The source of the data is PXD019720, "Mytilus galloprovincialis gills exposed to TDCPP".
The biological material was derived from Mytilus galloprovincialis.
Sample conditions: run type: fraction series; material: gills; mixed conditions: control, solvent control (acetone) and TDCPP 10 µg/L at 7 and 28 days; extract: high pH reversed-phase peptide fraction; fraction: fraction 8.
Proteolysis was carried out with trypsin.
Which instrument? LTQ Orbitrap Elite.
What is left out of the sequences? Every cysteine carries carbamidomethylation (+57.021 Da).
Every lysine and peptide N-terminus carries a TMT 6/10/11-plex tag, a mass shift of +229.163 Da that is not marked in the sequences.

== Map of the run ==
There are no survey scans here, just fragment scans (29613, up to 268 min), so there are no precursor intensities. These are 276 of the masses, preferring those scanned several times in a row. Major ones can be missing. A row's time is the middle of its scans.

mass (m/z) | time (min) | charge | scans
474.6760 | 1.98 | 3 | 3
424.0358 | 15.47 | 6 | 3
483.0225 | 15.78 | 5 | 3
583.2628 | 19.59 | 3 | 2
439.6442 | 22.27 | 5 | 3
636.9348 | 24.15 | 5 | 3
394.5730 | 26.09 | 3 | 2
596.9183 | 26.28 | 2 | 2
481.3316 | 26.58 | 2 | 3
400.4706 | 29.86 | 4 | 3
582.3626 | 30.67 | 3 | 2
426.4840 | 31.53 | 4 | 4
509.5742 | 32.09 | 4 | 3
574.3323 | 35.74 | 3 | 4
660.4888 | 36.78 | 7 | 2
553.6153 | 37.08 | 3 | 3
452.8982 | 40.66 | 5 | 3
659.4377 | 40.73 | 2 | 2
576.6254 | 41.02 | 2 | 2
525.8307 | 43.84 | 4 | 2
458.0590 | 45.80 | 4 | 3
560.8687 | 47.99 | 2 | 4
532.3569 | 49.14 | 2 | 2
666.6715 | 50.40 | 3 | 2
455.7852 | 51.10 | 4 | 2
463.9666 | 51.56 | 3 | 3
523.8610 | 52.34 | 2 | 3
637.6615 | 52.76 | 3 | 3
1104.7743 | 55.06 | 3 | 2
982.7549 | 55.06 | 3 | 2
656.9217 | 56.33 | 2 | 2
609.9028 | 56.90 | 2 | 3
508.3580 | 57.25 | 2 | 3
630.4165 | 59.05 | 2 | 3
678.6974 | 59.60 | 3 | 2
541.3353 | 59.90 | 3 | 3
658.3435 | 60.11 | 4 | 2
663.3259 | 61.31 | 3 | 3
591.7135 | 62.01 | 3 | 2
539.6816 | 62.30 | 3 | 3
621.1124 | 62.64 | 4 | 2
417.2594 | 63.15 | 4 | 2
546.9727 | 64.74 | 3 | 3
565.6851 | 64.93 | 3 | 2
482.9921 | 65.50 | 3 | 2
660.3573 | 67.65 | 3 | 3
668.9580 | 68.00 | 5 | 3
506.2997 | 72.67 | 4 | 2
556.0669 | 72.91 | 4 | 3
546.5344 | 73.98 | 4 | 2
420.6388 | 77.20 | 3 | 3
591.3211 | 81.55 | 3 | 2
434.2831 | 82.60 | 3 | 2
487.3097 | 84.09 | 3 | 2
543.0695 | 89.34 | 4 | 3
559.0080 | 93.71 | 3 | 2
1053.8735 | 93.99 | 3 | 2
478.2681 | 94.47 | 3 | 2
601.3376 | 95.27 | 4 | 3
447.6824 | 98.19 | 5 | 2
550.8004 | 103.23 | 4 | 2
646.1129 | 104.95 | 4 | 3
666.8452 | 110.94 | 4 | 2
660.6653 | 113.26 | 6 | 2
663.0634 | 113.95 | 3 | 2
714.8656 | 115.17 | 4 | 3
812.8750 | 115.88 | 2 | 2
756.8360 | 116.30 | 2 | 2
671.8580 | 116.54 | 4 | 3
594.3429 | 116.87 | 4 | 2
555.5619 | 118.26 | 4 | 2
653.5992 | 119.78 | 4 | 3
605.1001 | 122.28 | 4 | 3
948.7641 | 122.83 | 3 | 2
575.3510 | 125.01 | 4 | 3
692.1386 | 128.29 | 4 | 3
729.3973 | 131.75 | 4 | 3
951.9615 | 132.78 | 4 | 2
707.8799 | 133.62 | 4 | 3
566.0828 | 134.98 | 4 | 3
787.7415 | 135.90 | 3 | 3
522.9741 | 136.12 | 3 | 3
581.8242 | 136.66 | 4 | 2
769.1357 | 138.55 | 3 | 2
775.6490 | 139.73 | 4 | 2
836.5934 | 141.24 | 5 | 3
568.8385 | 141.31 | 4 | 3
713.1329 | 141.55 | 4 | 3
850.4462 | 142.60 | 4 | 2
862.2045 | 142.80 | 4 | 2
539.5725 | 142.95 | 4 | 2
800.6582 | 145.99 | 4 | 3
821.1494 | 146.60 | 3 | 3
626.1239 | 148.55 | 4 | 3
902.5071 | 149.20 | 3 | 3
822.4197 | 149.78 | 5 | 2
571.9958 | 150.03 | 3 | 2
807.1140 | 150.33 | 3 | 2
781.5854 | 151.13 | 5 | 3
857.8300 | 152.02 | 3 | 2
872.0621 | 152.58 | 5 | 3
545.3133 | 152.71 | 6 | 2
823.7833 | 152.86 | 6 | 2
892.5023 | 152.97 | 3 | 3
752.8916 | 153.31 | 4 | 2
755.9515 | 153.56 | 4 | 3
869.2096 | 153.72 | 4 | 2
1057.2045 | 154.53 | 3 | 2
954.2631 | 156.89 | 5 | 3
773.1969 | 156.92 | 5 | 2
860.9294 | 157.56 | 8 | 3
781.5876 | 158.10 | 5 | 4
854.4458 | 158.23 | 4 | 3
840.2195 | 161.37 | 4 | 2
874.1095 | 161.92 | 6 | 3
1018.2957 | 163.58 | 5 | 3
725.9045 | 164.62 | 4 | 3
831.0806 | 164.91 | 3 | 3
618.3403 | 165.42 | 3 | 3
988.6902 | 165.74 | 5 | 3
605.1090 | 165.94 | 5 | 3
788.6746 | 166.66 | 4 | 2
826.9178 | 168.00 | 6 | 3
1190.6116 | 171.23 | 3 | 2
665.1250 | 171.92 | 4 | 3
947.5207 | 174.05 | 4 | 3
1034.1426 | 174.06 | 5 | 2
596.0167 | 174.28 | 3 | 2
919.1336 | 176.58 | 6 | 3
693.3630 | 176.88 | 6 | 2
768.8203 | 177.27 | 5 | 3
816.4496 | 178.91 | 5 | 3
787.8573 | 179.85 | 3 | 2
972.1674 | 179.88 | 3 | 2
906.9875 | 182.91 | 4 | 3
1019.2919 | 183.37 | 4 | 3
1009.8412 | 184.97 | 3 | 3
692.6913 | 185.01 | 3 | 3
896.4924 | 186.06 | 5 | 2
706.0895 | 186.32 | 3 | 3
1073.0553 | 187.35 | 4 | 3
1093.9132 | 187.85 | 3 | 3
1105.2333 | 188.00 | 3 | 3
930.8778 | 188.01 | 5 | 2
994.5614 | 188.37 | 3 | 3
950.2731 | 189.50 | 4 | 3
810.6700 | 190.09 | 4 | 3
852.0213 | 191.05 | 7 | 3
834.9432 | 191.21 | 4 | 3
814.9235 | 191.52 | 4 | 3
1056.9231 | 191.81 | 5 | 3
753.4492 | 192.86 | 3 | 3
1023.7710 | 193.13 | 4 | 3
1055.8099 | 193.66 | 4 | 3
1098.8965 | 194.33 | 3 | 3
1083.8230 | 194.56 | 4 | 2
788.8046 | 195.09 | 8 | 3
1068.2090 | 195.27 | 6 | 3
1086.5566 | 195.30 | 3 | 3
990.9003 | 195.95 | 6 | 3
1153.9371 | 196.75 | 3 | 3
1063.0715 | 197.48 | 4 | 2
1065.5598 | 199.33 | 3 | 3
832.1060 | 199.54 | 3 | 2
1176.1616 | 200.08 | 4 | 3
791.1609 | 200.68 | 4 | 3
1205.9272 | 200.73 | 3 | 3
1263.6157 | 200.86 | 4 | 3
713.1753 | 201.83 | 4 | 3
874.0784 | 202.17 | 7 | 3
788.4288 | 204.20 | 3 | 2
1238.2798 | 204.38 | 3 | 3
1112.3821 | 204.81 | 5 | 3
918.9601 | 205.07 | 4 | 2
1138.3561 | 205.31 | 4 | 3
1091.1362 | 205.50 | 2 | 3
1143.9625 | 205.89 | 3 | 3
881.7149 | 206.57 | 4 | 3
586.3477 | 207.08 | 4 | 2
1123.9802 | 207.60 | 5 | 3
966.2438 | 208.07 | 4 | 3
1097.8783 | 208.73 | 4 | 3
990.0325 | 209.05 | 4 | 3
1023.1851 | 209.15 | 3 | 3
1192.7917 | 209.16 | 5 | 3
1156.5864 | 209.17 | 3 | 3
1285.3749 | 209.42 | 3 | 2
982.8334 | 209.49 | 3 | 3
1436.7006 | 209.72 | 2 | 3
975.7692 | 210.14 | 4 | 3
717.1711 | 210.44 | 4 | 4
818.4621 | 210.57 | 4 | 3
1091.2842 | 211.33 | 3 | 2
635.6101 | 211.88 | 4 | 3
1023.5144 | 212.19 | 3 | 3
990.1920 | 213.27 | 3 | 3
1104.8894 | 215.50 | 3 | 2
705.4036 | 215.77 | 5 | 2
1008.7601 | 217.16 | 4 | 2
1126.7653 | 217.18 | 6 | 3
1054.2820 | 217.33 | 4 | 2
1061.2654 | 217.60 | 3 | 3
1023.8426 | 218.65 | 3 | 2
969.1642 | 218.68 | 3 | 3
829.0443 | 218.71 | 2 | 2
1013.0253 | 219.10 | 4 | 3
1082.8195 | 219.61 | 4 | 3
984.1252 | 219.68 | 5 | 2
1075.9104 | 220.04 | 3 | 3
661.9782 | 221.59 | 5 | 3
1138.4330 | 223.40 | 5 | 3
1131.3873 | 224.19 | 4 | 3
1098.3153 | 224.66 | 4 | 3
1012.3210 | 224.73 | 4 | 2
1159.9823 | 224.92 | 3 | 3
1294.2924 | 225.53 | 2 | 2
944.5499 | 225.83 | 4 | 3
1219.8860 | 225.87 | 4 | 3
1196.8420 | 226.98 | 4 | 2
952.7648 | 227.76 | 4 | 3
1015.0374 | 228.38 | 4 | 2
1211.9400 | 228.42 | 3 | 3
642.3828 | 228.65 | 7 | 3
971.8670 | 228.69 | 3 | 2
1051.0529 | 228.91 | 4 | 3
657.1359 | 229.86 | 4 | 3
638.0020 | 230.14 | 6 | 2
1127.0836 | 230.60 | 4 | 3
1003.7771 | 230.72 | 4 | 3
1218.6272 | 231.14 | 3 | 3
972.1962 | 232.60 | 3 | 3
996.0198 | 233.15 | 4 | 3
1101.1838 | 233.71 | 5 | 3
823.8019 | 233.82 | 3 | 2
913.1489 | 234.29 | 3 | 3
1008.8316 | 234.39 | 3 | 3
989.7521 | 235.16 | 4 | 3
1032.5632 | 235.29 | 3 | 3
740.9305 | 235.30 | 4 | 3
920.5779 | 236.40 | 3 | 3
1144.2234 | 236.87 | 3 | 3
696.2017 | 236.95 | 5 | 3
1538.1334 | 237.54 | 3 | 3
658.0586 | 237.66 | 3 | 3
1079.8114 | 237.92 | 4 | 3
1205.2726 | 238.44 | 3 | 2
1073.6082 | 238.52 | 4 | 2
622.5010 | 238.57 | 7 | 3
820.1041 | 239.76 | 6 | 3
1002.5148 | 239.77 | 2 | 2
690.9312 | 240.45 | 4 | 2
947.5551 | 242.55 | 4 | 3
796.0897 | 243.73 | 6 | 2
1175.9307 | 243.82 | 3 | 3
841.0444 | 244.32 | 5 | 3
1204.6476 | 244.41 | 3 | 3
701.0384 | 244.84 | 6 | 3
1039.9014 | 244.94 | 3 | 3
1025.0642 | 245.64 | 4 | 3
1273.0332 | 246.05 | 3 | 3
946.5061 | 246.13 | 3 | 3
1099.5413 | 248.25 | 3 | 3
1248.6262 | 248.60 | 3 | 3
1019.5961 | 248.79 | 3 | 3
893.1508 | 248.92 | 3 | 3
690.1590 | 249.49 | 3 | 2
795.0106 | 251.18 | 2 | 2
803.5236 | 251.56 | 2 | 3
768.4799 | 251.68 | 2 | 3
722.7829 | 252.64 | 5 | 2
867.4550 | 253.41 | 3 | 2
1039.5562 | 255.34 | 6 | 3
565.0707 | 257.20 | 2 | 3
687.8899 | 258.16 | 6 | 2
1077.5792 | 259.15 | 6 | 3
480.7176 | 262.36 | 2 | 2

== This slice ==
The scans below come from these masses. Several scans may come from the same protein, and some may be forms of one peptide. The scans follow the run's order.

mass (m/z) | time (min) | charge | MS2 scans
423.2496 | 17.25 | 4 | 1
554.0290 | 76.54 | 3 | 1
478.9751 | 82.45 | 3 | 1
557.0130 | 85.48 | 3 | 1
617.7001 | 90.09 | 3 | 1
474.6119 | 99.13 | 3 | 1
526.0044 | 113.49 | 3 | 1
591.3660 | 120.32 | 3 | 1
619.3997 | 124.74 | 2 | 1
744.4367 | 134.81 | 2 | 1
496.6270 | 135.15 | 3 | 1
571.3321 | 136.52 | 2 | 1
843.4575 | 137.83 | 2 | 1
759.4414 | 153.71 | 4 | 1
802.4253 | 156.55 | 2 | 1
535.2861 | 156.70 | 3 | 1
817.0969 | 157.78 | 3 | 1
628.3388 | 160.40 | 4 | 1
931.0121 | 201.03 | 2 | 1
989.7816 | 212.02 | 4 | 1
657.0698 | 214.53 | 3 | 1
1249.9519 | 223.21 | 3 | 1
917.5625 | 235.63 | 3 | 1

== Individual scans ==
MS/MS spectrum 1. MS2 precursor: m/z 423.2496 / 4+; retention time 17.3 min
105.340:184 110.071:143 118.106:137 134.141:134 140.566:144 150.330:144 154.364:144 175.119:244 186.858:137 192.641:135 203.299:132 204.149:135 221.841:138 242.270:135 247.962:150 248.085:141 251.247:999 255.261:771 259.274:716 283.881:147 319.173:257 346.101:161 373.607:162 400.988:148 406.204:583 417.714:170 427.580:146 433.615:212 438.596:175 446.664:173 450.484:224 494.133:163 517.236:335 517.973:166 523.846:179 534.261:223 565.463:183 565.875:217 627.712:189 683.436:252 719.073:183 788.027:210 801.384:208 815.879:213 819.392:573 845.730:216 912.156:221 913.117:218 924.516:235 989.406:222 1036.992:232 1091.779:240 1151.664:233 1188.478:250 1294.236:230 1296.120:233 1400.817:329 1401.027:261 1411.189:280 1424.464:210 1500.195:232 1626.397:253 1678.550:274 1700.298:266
Matched peaks: 175.119 = y1 +R, 319.173 = y3 +GS, 406.204 = y4 +S, 534.261 = y5 +Q, 819.392 = y8 +PST, 517.236 = y5-NH3, 801.384 = y8-H2O
Proposed peptides: {"KQRPSTQSGSR": "fairly high"}
Source protein: Protein TBATA (MGAL_10B048686, A0A8B6BVV3)

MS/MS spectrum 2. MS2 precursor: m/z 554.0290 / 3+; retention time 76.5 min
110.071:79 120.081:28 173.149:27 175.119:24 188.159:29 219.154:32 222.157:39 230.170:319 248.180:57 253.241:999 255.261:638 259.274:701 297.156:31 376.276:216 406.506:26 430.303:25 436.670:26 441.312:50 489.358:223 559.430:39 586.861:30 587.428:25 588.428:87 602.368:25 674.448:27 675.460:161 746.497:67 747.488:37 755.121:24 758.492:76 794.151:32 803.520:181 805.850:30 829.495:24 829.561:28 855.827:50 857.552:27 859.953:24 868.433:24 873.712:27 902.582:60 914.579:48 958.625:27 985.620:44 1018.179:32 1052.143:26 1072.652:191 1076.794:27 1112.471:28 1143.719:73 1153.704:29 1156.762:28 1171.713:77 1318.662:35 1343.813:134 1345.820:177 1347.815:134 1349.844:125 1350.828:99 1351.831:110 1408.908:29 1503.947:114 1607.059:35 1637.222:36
Matched peaks: 376.276 = y1 +K, 489.358 = y2 +I, 588.428 = y3 +V, 675.460 = y4 +S, 746.497 = y5 +A, 803.520 = y6 +G, 902.582 = y7 +V, 587.428 = b1 +K, 758.492 = b3 +GN, 857.552 = b4 +V, 914.579 = b5 +G, 985.620 = b6 +A, 1072.652 = b7 +S, 1171.713 = b8 +V, 1153.704 = b8-H2O, 559.430 = a1, 829.561 = a4, 1143.719 = a8, 230.170 = whole tag
Proposed peptides: {"KGNVGASVIK": "high"}
Source protein: Dynein axonemal intermediate chain 4 (MGAL_10B011448, A0A8B6H5P5)

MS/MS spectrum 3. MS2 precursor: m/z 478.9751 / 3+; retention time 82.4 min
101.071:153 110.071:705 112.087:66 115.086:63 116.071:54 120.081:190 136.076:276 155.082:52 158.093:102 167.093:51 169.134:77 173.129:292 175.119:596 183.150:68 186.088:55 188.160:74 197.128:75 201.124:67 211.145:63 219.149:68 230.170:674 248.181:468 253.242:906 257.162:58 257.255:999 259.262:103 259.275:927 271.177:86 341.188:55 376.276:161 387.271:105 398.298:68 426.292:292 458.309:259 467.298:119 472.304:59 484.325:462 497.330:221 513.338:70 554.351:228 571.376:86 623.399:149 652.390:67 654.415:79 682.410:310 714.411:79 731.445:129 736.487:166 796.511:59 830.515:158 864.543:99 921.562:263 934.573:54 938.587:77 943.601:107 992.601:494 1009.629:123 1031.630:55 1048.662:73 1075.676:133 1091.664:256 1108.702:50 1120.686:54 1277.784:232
Matched peaks: 175.119 = y1 +R, 387.271 = y3 +IV, 484.325 = y4 +P, 938.587 = y8, 1009.629 = y9 +A, 1108.702 = y10 +V, 426.292 = b2 +PV, 497.330 = b3 +A, 554.351 = b4 +G, 682.410 = b5 +Q, 158.093 = y1-NH3, 257.162 = y2-NH3, 467.298 = y4-NH3, 623.399 = y5-NH3, 736.487 = y6-NH3, 864.543 = y7-NH3, 921.562 = y8-NH3, 992.601 = y9-NH3, 1091.664 = y10-NH3, 934.573 = b7-NH3, 1031.630 = b8-NH3, 398.298 = a2, 654.415 = a5, 101.071 = imm(Q), 112.087 = imm(R-NH3), 230.170 = whole tag
Proposed peptides: {"PVAGQLRPIVR": "high"}
Source protein: 60S ribosomal protein L13 (MGAL_10B004683, A0A8B6C827)

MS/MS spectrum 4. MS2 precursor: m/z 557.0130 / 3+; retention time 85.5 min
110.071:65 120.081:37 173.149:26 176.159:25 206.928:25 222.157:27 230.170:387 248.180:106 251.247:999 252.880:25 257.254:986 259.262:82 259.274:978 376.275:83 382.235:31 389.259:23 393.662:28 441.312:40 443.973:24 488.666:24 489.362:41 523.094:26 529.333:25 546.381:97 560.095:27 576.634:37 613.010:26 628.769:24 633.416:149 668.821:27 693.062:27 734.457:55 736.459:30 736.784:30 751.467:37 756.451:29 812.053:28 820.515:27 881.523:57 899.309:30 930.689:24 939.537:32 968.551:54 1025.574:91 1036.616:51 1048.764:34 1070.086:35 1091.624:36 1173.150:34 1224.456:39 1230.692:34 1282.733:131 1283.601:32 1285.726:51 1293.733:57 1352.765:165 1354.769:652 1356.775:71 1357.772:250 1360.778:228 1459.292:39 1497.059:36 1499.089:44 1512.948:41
Matched peaks: 376.275 = y1 +K, 489.362 = y2 +L, 546.381 = y3 +G, 633.416 = y4 +S, 734.457 = y5 +T, 881.523 = y6 +F, 968.551 = y7 +S, 1025.574 = y8 +G, 1036.616 = b6, 1293.733 = b9 +SGL, 120.081 = imm(F), 230.170 = whole tag
Proposed peptides: {"GKGSFTSGLK": "fairly high"}
Source protein: Succinate--CoA ligase [ADP-forming] subunit beta, mitochondrial (MGAL_10B061959, A0A8B6DSZ3)

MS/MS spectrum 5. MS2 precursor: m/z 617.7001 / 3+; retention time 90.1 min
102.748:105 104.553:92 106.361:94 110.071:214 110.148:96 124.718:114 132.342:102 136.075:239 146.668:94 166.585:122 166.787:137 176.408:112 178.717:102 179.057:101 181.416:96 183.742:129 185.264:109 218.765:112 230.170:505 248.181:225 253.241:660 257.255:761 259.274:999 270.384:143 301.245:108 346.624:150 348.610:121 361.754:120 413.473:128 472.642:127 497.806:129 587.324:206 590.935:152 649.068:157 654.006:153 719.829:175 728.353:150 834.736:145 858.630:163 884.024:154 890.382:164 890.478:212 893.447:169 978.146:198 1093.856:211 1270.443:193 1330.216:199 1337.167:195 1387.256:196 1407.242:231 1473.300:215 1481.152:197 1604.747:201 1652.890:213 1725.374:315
Matched peaks: none made
Proposed peptides: not identified

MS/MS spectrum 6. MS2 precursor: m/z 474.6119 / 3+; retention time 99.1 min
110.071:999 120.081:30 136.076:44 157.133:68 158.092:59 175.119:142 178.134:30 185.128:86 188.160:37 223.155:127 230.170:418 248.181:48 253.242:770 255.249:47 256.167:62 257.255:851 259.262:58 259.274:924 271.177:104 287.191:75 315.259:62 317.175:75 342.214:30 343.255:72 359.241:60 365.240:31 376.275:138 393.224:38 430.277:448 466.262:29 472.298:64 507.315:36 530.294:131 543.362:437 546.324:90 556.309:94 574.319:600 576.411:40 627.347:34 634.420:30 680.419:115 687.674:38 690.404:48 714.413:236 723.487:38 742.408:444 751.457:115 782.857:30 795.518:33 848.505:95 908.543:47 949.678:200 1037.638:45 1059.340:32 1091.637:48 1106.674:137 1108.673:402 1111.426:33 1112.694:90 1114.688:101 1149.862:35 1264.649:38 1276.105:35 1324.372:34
Matched peaks: 175.119 = y1 +R, 359.241 = y3 +AI, 430.277 = y4 +A, 543.362 = y5 +I, 680.419 = y6 +H, 751.457 = y7 +A, 848.505 = y8 +P, 287.191 = b1 +G, 574.319 = b3 +WT, 742.408 = b5 +PA, 158.092 = y1-NH3, 271.177 = y2-NH3, 342.214 = y3-NH3, 556.309 = b3-H2O, 546.324 = a3, 714.413 = a5, 256.167 = int IAA, 393.224 = int AHIA, 110.071 = imm(H), 230.170 = whole tag
Proposed peptides: {"GWTPAHIAAIR": "high"}
Source protein: Ankyrin repeat domain-containing protein 42 (MGAL_10B060146, A0A8B6BDE4)

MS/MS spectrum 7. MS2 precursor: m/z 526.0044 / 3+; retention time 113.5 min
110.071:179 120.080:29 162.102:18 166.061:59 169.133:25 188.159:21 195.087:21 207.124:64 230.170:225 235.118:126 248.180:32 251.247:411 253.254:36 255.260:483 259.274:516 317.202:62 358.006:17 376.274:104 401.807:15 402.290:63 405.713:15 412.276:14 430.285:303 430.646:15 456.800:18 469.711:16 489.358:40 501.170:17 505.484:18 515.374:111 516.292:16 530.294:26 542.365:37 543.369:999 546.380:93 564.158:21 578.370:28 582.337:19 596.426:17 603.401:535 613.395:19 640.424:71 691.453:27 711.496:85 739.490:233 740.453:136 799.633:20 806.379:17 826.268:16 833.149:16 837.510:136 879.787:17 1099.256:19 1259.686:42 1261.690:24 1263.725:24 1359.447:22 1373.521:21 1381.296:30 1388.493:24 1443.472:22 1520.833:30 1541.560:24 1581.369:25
Matched peaks: 376.274 = y1 +K, 489.358 = y2 +L, 546.380 = y3 +G, 603.401 = y4 +G, 740.453 = y5 +H, 837.510 = y6 +P, 317.202 = b1 +S, 430.285 = b2 +L, 543.369 = b3 +L, 640.424 = b4 +P, 739.490 = b5 +V, 412.276 = b2-H2O, 402.290 = a2, 515.374 = a3, 711.496 = a5, 195.087 = int HG, 207.124 = int PH-CO, 235.118 = int PH, 110.071 = imm(H), 230.170 = whole tag
Proposed peptides: {"SLLPVPHGGLK": "high"}
Source protein: Uncharacterized protein (MGAL_10B045587, A0A8B6D2K8)

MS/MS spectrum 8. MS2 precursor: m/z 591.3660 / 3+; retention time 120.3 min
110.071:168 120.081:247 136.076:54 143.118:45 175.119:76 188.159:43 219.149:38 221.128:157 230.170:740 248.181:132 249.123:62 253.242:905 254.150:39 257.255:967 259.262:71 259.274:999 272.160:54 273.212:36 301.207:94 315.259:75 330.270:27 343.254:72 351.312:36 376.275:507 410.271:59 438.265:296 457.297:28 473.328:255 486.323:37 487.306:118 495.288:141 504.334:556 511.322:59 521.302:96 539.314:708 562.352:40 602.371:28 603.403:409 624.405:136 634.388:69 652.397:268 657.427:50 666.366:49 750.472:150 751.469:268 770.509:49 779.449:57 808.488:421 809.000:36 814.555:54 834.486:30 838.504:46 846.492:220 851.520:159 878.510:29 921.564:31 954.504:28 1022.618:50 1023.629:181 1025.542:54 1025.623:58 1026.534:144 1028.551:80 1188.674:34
Matched peaks: 376.275 = y1 +K, 504.334 = y2 +Q, 603.403 = y3 +V, 750.472 = y4 +F, 851.520 = y5 +T, 301.207 = b1 +A, 438.265 = b2 +H, 539.314 = b3 +T, 652.397 = b4 +I, 751.469 = b5 +V, 808.488 = b6 +G, 921.564 = b7 +I, 1022.618 = b8 +T, 486.323 = y2-H2O, 487.306 = y2-NH3, 834.486 = y5-NH3, 521.302 = b3-H2O, 634.388 = b4-H2O, 273.212 = a1, 410.271 = a2, 624.405 = a4, 221.128 = int TF-CO, 249.123 = int TF, 254.150 = int GIT-H2O, 272.160 = int GIT, 110.071 = imm(H), 120.081 = imm(F), 230.170 = whole tag
Proposed peptides: {"AHTIVGITFVQK": "high"}
Source protein: Kinesin-like protein 6 (MGAL_10B076304, A0A8B6FW02)

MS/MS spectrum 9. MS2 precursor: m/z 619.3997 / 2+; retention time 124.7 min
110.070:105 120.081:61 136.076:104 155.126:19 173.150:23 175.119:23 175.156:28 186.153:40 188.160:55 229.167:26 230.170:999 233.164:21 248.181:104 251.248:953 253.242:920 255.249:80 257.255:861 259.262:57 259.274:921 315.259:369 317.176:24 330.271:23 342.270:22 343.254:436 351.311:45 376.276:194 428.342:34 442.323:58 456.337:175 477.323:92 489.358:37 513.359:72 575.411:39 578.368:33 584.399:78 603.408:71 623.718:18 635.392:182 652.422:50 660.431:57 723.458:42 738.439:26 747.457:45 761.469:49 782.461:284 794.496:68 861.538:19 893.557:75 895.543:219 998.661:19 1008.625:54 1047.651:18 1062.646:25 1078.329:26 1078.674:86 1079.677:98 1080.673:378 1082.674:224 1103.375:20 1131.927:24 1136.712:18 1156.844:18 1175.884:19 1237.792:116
Matched peaks: 376.276 = y1 +K, 477.323 = y2 +T, 578.368 = y3 +T, 635.392 = y4 +G, 782.461 = y5 +F, 895.543 = y6 +I, 343.254 = b1 +I, 456.337 = b2 +I, 603.408 = b3 +F, 660.431 = b4 +G, 761.469 = b5 +T, 315.259 = a1, 428.342 = a2, 575.411 = a3, 1237.792 = parent, 120.081 = imm(F), 230.170 = whole tag
Proposed peptides: {"IIFGTTK": "high"}
Source protein: Kinesin-like protein 6 (MGAL_10B076304, A0A8B6FW02)

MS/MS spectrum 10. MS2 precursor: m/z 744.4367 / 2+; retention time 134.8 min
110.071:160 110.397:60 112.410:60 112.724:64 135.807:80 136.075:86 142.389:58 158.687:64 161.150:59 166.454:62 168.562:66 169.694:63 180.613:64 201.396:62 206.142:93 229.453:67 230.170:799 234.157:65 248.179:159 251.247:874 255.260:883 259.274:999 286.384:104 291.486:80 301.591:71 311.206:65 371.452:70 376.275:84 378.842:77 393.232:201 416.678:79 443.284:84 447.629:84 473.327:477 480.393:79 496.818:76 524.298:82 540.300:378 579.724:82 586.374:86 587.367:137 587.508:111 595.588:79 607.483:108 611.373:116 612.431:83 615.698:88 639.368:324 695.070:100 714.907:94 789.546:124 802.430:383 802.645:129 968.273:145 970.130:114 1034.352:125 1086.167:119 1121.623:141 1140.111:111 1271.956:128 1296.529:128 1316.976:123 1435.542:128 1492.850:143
Matched peaks: 376.275 = y1 +K, 473.327 = y2 +P, 587.367 = y3 +N, 393.232 = b1 +Y, 540.300 = b2 +F, 639.368 = b3 +V, 802.430 = b4 +Y, 611.373 = a3, 136.075 = imm(Y), 230.170 = whole tag
Proposed peptides: {"YFVYVNPK": "high"}
Source protein: Kinesin-like protein 6 (MGAL_10B076304, A0A8B6FW02)

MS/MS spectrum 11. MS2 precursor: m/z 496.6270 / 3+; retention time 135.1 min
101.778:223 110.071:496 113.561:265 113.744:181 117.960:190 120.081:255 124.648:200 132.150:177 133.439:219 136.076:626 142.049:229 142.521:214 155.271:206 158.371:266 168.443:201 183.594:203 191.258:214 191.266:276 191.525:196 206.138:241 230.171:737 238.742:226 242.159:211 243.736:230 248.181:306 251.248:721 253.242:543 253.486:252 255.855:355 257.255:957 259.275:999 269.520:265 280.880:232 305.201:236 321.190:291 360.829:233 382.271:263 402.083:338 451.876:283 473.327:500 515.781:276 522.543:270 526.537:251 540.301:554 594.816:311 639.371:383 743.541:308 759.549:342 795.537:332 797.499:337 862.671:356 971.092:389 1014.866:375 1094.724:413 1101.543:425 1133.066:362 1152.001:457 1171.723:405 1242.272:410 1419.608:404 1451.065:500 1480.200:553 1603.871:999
The same neutral mass as scan 10, at another charge and at about the same time. Recurring here: that scan's b2, b3 and y2.
Matched peaks: 473.327 = y2 +PK, 540.301 = b2 +YF, 639.371 = b3 +V, 120.081 = imm(F), 136.076 = imm(Y), 230.171 = whole tag
Proposed peptides: {"YFVYVNPK": "fairly high"}
Source protein: Kinesin-like protein 6 (MGAL_10B076304, A0A8B6FW02)

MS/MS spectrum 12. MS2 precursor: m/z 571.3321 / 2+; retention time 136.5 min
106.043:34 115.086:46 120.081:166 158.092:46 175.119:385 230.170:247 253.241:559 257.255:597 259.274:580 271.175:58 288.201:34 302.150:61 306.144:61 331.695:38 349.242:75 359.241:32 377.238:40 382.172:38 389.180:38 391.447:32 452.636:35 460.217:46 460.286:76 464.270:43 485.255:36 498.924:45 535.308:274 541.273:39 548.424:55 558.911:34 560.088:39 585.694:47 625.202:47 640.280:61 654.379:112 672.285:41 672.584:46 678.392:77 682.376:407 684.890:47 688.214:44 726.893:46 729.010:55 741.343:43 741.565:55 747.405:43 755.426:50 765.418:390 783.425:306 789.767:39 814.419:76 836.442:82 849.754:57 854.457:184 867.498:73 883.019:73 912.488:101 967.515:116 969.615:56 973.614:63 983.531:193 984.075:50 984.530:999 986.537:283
Matched peaks: 175.119 = y1 +R, 288.201 = y2 +L, 359.241 = y3 +A, 460.286 = y4 +T, 678.392 = y6 +AF, 765.418 = y7 +S, 377.238 = b1 +F, 464.270 = b2 +S, 535.308 = b3 +A, 682.376 = b4 +F, 783.425 = b5 +T, 854.457 = b6 +A, 158.092 = y1-NH3, 271.175 = y2-NH3, 836.442 = b6-H2O, 349.242 = a1, 654.379 = a4, 755.426 = a5, 306.144 = int SAF, 120.081 = imm(F), 230.170 = whole tag
Proposed peptides: {"FSAFTALR": "high"}
Source protein: 60S ribosomal protein L13 (MGAL_10B004683, A0A8B6C827)

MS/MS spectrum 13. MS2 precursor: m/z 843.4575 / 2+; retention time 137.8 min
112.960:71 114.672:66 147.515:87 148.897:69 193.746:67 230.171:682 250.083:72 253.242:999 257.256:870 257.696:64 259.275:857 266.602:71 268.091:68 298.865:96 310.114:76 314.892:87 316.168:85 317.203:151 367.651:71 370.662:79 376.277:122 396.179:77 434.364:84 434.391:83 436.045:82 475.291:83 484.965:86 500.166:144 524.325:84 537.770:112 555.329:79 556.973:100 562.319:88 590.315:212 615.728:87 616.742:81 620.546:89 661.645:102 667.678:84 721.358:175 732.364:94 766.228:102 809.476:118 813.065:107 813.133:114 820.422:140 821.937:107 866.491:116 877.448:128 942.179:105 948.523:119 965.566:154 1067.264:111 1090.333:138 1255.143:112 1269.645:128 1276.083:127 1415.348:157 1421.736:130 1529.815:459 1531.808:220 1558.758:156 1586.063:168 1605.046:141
Matched peaks: 376.277 = y1 +K, 809.476 = y5, 866.491 = y6 +G, 965.566 = y7 +V, 317.203 = b1 +S, 590.315 = b3 +WS, 721.358 = b4 +M, 820.422 = b5 +V, 877.448 = b6 +G, 475.291 = a2, 562.319 = a3, 230.171 = whole tag
Proposed peptides: {"SWSMVGYGVNK": "high"}
Source protein: Kinesin-like protein 6 (MGAL_10B076304, A0A8B6FW02)

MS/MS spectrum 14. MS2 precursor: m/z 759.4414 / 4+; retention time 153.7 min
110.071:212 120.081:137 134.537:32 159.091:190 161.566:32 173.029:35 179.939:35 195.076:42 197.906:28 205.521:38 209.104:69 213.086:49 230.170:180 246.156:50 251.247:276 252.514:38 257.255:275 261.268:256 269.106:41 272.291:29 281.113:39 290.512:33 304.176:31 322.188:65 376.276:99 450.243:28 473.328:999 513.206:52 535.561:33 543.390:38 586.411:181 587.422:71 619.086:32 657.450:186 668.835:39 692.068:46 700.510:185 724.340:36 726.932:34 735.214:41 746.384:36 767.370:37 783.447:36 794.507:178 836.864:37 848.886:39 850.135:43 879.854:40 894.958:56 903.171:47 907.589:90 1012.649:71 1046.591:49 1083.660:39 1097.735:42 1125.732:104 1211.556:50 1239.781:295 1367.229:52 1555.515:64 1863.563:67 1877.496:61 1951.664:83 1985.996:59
Matched peaks: 376.276 = y1 +K, 473.328 = y2 +P, 586.411 = y3 +I, 657.450 = y4 +A, 794.507 = y5 +H, 907.589 = y6 +L, 587.422 = b1 +K, 700.510 = b2 +I, 1012.649 = b5 +PNT, 1125.732 = b6 +I, 1239.781 = b7 +N, 783.447 = y11-H2O++, 209.104 = int HA, 213.086 = int PD, 322.188 = int LHA, 450.243 = int QLHA, 513.206 = int NPDW, 110.071 = imm(H), 120.081 = imm(F), 159.091 = imm(W), 230.170 = whole tag
Proposed peptides: {"KIPNTINPDWNFTQLHAIPK": "high"}
Source protein: Kinesin-like protein 6 (MGAL_10B076304, A0A8B6FW02)

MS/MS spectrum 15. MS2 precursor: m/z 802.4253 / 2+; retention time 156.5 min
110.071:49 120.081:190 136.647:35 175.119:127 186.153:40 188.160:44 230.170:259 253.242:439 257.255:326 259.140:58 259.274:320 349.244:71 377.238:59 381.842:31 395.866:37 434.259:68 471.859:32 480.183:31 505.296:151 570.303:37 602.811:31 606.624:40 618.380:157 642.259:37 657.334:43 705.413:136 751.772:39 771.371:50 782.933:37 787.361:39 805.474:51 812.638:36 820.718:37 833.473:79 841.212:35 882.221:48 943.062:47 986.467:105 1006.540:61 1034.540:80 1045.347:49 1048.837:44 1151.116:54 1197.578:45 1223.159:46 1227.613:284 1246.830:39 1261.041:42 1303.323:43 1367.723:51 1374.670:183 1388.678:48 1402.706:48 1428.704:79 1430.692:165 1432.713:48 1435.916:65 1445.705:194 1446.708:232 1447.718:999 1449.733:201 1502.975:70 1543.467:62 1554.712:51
Matched peaks: 175.119 = y1 +R, 570.303 = y4 +FFT, 657.334 = y5 +S, 771.371 = y6 +N, 986.467 = y8 +SQ, 1227.613 = y11 +GAL, 377.238 = b1 +F, 434.259 = b2 +G, 505.296 = b3 +A, 618.380 = b4 +L, 705.413 = b5 +S, 833.473 = b6 +Q, 1034.540 = b8 +NS, 259.140 = y2-NH3, 349.244 = a1, 805.474 = a6, 120.081 = imm(F), 230.170 = whole tag
Proposed peptides: {"FGALSQNSFFTR": "high"}
Source protein: Protein TBATA (MGAL_10B048686, A0A8B6BVV3)

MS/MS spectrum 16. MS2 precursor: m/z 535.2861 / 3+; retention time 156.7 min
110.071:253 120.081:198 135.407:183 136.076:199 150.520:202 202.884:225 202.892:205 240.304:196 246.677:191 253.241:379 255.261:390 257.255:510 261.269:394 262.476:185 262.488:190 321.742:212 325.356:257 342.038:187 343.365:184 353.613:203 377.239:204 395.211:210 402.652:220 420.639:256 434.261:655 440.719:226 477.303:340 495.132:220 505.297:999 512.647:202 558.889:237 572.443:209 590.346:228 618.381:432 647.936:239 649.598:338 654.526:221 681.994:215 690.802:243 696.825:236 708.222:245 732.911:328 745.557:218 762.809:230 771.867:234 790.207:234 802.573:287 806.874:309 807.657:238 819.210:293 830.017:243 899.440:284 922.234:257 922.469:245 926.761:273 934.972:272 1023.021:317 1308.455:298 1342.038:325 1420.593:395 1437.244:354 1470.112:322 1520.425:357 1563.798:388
The same neutral mass as scan 15, at another charge and at about the same time. The peaks in common include scan 15's b1, b2, b3 and b4.
Matched peaks: 899.440 = y7, 377.239 = b1 +F, 434.261 = b2 +G, 505.297 = b3 +A, 618.381 = b4 +L, 477.303 = a3, 120.081 = imm(F)
Proposed peptides: {"FGALSQNSFFTR": "fairly high"}
Source protein: Protein TBATA (MGAL_10B048686, A0A8B6BVV3)

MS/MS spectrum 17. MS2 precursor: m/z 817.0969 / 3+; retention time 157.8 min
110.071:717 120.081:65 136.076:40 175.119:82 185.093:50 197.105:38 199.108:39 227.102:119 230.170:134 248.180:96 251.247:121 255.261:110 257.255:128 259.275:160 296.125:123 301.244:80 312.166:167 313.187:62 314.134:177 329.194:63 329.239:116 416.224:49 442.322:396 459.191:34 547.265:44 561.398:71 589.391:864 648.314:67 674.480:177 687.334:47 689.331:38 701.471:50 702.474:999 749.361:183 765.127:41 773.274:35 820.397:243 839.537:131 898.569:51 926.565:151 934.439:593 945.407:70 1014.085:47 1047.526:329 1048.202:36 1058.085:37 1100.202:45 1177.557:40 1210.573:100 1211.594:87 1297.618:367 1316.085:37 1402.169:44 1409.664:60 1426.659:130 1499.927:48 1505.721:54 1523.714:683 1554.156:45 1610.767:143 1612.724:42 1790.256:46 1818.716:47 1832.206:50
Matched peaks: 175.119 = y1 +R, 329.194 = y3 +PG, 416.224 = y4 +S, 547.265 = y5 +M, 648.314 = y6 +T, 749.361 = y7 +T, 820.397 = y8 +A, 934.439 = y9 +N, 1047.526 = y10 +I, 1297.618 = y12 +SY, 1426.659 = y13 +E, 1523.714 = y14 +P, 329.239 = b1 +V, 442.322 = b2 +L, 589.391 = b3 +F, 702.474 = b4 +L, 839.537 = b5 +H, 926.565 = b6 +S, 312.166 = y3-NH3, 301.244 = a1, 561.398 = a3, 674.480 = a4, 898.569 = a6, 185.093 = int SP, 199.108 = int PE-CO, 227.102 = int PE, 296.125 = int SPE-H2O, 314.134 = int SPE, 110.071 = imm(H), 120.081 = imm(F), 136.076 = imm(Y), 230.170 = whole tag
Proposed peptides: {"VLFLHSPESYINATTMSPGR": "high"}
Source protein: UspA domain-containing protein (MGAL_10B072729, A0A8B6GM25)

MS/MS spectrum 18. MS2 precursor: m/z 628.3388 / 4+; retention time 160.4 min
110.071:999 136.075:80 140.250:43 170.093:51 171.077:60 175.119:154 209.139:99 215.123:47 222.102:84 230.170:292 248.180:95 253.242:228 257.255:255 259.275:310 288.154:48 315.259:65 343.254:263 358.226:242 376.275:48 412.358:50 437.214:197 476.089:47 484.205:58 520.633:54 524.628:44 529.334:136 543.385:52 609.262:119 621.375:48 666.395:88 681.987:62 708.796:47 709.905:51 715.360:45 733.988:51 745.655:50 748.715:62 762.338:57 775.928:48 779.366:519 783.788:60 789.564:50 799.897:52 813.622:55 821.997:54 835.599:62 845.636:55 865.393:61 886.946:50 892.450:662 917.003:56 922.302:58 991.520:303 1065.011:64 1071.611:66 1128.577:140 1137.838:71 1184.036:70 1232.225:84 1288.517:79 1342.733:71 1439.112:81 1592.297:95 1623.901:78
Matched peaks: 175.119 = y1 +R, 437.214 = y3 +FD, 609.262 = y5 +GD, 779.366 = y7 +GI, 892.450 = y8 +I, 991.520 = y9 +V, 1128.577 = y10 +H, 343.254 = b1 +I, 529.334 = b2 +W, 666.395 = b3 +H, 762.338 = y7-NH3, 315.259 = a1, 110.071 = imm(H), 230.170 = whole tag
Proposed peptides: {"IWHSTSLNTLHVIGIGDFDR": "high"}
Source protein: Echinoderm microtubule-associated protein-like 1/2 (MGAL_10B062815, A0A8B6GX62)

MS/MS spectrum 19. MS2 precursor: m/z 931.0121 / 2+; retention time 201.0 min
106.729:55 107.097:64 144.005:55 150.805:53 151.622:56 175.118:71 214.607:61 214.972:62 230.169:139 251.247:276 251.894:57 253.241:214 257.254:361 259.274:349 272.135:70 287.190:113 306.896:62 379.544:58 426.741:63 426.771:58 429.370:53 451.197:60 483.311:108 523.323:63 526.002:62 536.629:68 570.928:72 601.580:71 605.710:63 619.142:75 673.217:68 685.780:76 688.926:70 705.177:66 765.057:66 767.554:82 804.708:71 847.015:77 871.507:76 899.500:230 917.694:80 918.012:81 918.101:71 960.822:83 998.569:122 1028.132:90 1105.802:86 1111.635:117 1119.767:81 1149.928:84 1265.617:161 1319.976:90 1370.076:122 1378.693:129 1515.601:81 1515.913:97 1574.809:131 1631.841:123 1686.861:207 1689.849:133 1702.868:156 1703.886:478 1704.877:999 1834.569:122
Matched peaks: 175.118 = y1 +R, 1265.617 = y10, 1378.693 = y11 +L, 1574.809 = y13 +PV, 287.190 = b1 +G, 483.311 = b3 +PV, 899.500 = b7, 998.569 = b8 +V, 272.135 = y2-NH3, 871.507 = a7, 230.169 = whole tag
Proposed peptides: {"GPVLSSEVLQWFNR": "high"}
Source protein: Alpha/beta hydrolase fold-3 domain-containing protein (MGAL_10B028443, A0A8B6FEK5)

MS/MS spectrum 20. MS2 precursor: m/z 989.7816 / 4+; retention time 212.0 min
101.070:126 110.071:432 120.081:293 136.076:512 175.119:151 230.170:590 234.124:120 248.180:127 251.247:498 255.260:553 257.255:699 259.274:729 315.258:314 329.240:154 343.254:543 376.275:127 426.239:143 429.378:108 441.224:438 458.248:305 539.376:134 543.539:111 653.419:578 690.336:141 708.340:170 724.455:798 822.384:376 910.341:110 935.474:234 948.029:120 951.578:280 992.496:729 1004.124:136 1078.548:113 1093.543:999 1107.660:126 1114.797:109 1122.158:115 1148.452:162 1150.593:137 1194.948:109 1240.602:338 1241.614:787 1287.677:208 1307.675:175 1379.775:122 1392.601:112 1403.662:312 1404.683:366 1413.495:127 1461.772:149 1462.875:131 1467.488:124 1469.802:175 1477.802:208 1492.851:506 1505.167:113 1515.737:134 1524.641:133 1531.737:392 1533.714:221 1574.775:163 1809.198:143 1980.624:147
Matched peaks: 175.119 = y1 +R, 458.248 = y3 +PW, 708.340 = y5 +SY, 822.384 = y6 +N, 935.474 = y7 +L, 992.496 = y8 +G, 1093.543 = y9 +T, 1240.602 = y10 +F, 1403.662 = y11 +Y, 1531.737 = y12 +Q, 343.254 = b1 +I, 539.376 = b3 +PV, 653.419 = b4 +N, 724.455 = b5 +A, 951.578 = b7 +IN, 1379.775 = b11, 1492.851 = b12 +L, 441.224 = y3-NH3, 690.336 = y5-H2O, 315.258 = a1, 101.070 = imm(Q), 110.071 = imm(H), 120.081 = imm(F), 136.076 = imm(Y), 230.170 = whole tag
Proposed peptides: {"IPVNAINVNSQLHPINTVTGLQYFTGLNSYPWR": "high"}
Source protein: Protein TBATA (MGAL_10B048686, A0A8B6BVV3)

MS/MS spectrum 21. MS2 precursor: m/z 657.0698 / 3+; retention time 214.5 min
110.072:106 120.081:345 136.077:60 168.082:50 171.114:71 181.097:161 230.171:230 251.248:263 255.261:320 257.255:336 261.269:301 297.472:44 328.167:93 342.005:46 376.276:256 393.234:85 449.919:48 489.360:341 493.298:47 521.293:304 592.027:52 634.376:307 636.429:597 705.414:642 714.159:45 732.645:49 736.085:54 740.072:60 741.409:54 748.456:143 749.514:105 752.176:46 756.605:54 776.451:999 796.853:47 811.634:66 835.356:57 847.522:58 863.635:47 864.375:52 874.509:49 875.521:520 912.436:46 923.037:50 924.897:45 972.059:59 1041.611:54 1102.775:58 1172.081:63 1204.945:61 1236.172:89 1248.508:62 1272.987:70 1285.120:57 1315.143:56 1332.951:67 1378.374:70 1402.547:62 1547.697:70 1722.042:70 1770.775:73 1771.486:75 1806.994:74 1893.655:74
Matched peaks: 376.276 = y1 +K, 489.360 = y2 +L, 636.429 = y3 +F, 749.514 = y4 +I, 393.234 = b1 +Y, 521.293 = b2 +Q, 634.376 = b3 +I, 705.414 = b4 +A, 776.451 = b5 +A, 875.521 = b6 +V, 493.298 = a2, 748.456 = a5, 847.522 = a6, 171.114 = int AV, 120.081 = imm(F), 136.077 = imm(Y), 230.171 = whole tag
Proposed peptides: {"YQIAAVPTFIFLK": "high"}
Source protein: HECT-type E3 ubiquitin transferase (MGAL_10B010823, A0A8B6C9R2)

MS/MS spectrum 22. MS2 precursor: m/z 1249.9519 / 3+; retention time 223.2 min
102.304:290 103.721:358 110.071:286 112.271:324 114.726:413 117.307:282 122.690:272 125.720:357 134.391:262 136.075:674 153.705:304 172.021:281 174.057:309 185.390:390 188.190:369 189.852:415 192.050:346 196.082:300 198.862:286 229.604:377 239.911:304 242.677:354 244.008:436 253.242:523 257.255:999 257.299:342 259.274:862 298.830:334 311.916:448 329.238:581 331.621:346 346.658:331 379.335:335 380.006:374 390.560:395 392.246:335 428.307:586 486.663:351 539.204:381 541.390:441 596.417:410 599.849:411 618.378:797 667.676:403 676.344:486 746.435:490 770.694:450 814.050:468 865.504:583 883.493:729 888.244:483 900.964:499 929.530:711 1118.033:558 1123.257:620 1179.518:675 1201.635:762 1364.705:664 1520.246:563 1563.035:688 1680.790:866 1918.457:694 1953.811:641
Matched peaks: 618.378 = y4, 746.435 = y5 +Q, 883.493 = y6 +H, 329.238 = b1 +V, 428.307 = b2 +V, 541.390 = b3 +I, 929.530 = b6 +CLD, 1201.635 = b9 +GSQ, 1364.705 = b10 +Y, 110.071 = imm(H), 136.075 = imm(Y)
Proposed peptides: {"VVICLDGSQYAEDAYNWYVQNFHQAGNK": "fairly high"}
Source protein: UspA domain-containing protein (MGAL_10B072729, A0A8B6GM25)

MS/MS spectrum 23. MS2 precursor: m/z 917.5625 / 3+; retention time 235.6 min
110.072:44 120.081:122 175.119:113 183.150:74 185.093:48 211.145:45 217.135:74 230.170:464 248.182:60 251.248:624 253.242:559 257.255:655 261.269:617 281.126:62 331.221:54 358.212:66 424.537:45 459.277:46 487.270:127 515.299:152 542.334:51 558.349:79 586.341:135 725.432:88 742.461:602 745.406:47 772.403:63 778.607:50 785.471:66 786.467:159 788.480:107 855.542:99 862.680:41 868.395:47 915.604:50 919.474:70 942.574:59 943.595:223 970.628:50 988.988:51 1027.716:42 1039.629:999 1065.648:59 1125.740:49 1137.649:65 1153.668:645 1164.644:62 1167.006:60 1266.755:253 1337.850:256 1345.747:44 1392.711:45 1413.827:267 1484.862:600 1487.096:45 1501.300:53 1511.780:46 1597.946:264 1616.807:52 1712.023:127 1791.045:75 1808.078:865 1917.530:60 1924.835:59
Matched peaks: 175.119 = y1 +R, 742.461 = y6, 855.542 = y7 +I, 942.574 = y8 +S, 1039.629 = y9 +P, 1153.668 = y10 +N, 1266.755 = y11 +I, 1413.827 = y12 +F, 1484.862 = y13 +A, 1597.946 = y14 +L, 1808.078 = y16 +PL, 487.270 = b3 +EGA, 586.341 = b4 +V, 943.595 = b5 +K, 1337.850 = b9, 515.299 = y4-NH3, 725.432 = y6-NH3, 1791.045 = y16-NH3, 331.221 = a1, 459.277 = a3, 915.604 = a5, 183.150 = int PL-CO, 185.093 = int PS, 211.145 = int PL, 358.212 = int LPF, 542.334 = int PLLAF, 120.081 = imm(F), 230.170 = whole tag
Proposed peptides: {"EGAVKPLLAFINPSIPLPFLR": "high"}
Source protein: Importin subunit alpha (MGAL_10B051708, A0A8B6E1F6)

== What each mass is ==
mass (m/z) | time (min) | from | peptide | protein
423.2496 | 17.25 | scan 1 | KQRPSTQSGSR | Protein TBATA (A0A8B6BVV3)
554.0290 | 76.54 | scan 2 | KGNVGASVIK | Dynein axonemal intermediate chain 4 (A0A8B6H5P5)
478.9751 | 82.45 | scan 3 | PVAGQLRPIVR | 60S ribosomal protein L13 (A0A8B6C827)
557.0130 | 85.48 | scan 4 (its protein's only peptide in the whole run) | GKGSFTSGLK | Succinate--CoA ligase [ADP-forming] subunit beta, mitochondrial (A0A8B6DSZ3) (rests on one peptide)
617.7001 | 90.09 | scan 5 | unassigned | -
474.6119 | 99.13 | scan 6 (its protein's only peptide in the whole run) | GWTPAHIAAIR | Ankyrin repeat domain-containing protein 42 (A0A8B6BDE4) (rests on one peptide)
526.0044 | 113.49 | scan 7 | SLLPVPHGGLK | Uncharacterized protein (A0A8B6D2K8)
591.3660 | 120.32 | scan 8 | AHTIVGITFVQK | Kinesin-like protein 6 (A0A8B6FW02)
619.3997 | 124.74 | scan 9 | IIFGTTK | Kinesin-like protein 6 (A0A8B6FW02)
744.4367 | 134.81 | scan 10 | YFVYVNPK | Kinesin-like protein 6 (A0A8B6FW02)
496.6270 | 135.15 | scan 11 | YFVYVNPK | Kinesin-like protein 6 (A0A8B6FW02)
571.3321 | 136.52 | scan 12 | FSAFTALR | 60S ribosomal protein L13 (A0A8B6C827)
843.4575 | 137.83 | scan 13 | SWSMVGYGVNK | Kinesin-like protein 6 (A0A8B6FW02)
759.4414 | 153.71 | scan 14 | KIPNTINPDWNFTQLHAIPK | Kinesin-like protein 6 (A0A8B6FW02)
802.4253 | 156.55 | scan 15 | FGALSQNSFFTR | Protein TBATA (A0A8B6BVV3)
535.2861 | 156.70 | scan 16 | FGALSQNSFFTR | Protein TBATA (A0A8B6BVV3)
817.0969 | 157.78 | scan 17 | VLFLHSPESYINATTMSPGR | UspA domain-containing protein (A0A8B6GM25)
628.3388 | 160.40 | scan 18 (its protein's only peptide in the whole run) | IWHSTSLNTLHVIGIGDFDR | Echinoderm microtubule-associated protein-like 1/2 (A0A8B6GX62) (rests on one peptide)
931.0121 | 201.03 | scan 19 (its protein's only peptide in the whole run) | GPVLSSEVLQWFNR | Alpha/beta hydrolase fold-3 domain-containing protein (A0A8B6FEK5) (rests on one peptide)
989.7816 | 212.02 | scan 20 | IPVNAINVNSQLHPINTVTGLQYFTGLNSYPWR | Protein TBATA (A0A8B6BVV3)
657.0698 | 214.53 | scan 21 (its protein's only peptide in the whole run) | YQIAAVPTFIFLK | HECT-type E3 ubiquitin transferase (A0A8B6C9R2) (rests on one peptide)
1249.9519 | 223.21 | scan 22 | VVICLDGSQYAEDAYNWYVQNFHQAGNK | UspA domain-containing protein (A0A8B6GM25)
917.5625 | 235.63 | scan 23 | EGAVKPLLAFINPSIPLPFLR | Importin subunit alpha (A0A8B6E1F6)

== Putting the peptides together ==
- Scans 1, 15, 16 and 20: 3 peptides of Protein TBATA (MGAL_10B048686, A0A8B6BVV3). These scans cover residues 38-60 and 112-144 of its 435 residues.
- Scans 3 and 12: 2 peptides of 60S ribosomal protein L13 (MGAL_10B004683, A0A8B6C827). These scans cover residues 50-60 and 176-183 of its 212 residues.
- Scans 8, 9, 10, 11, 13 and 14: 5 peptides of Kinesin-like protein 6 (MGAL_10B076304, A0A8B6FW02). These scans cover residues 89-99, 203-214, 523-537 and 786-805 of its 1037 residues.
- Scans 17 and 22: 2 peptides of UspA domain-containing protein (MGAL_10B072729, A0A8B6GM25). These scans cover residues 4-51 of its 146 residues.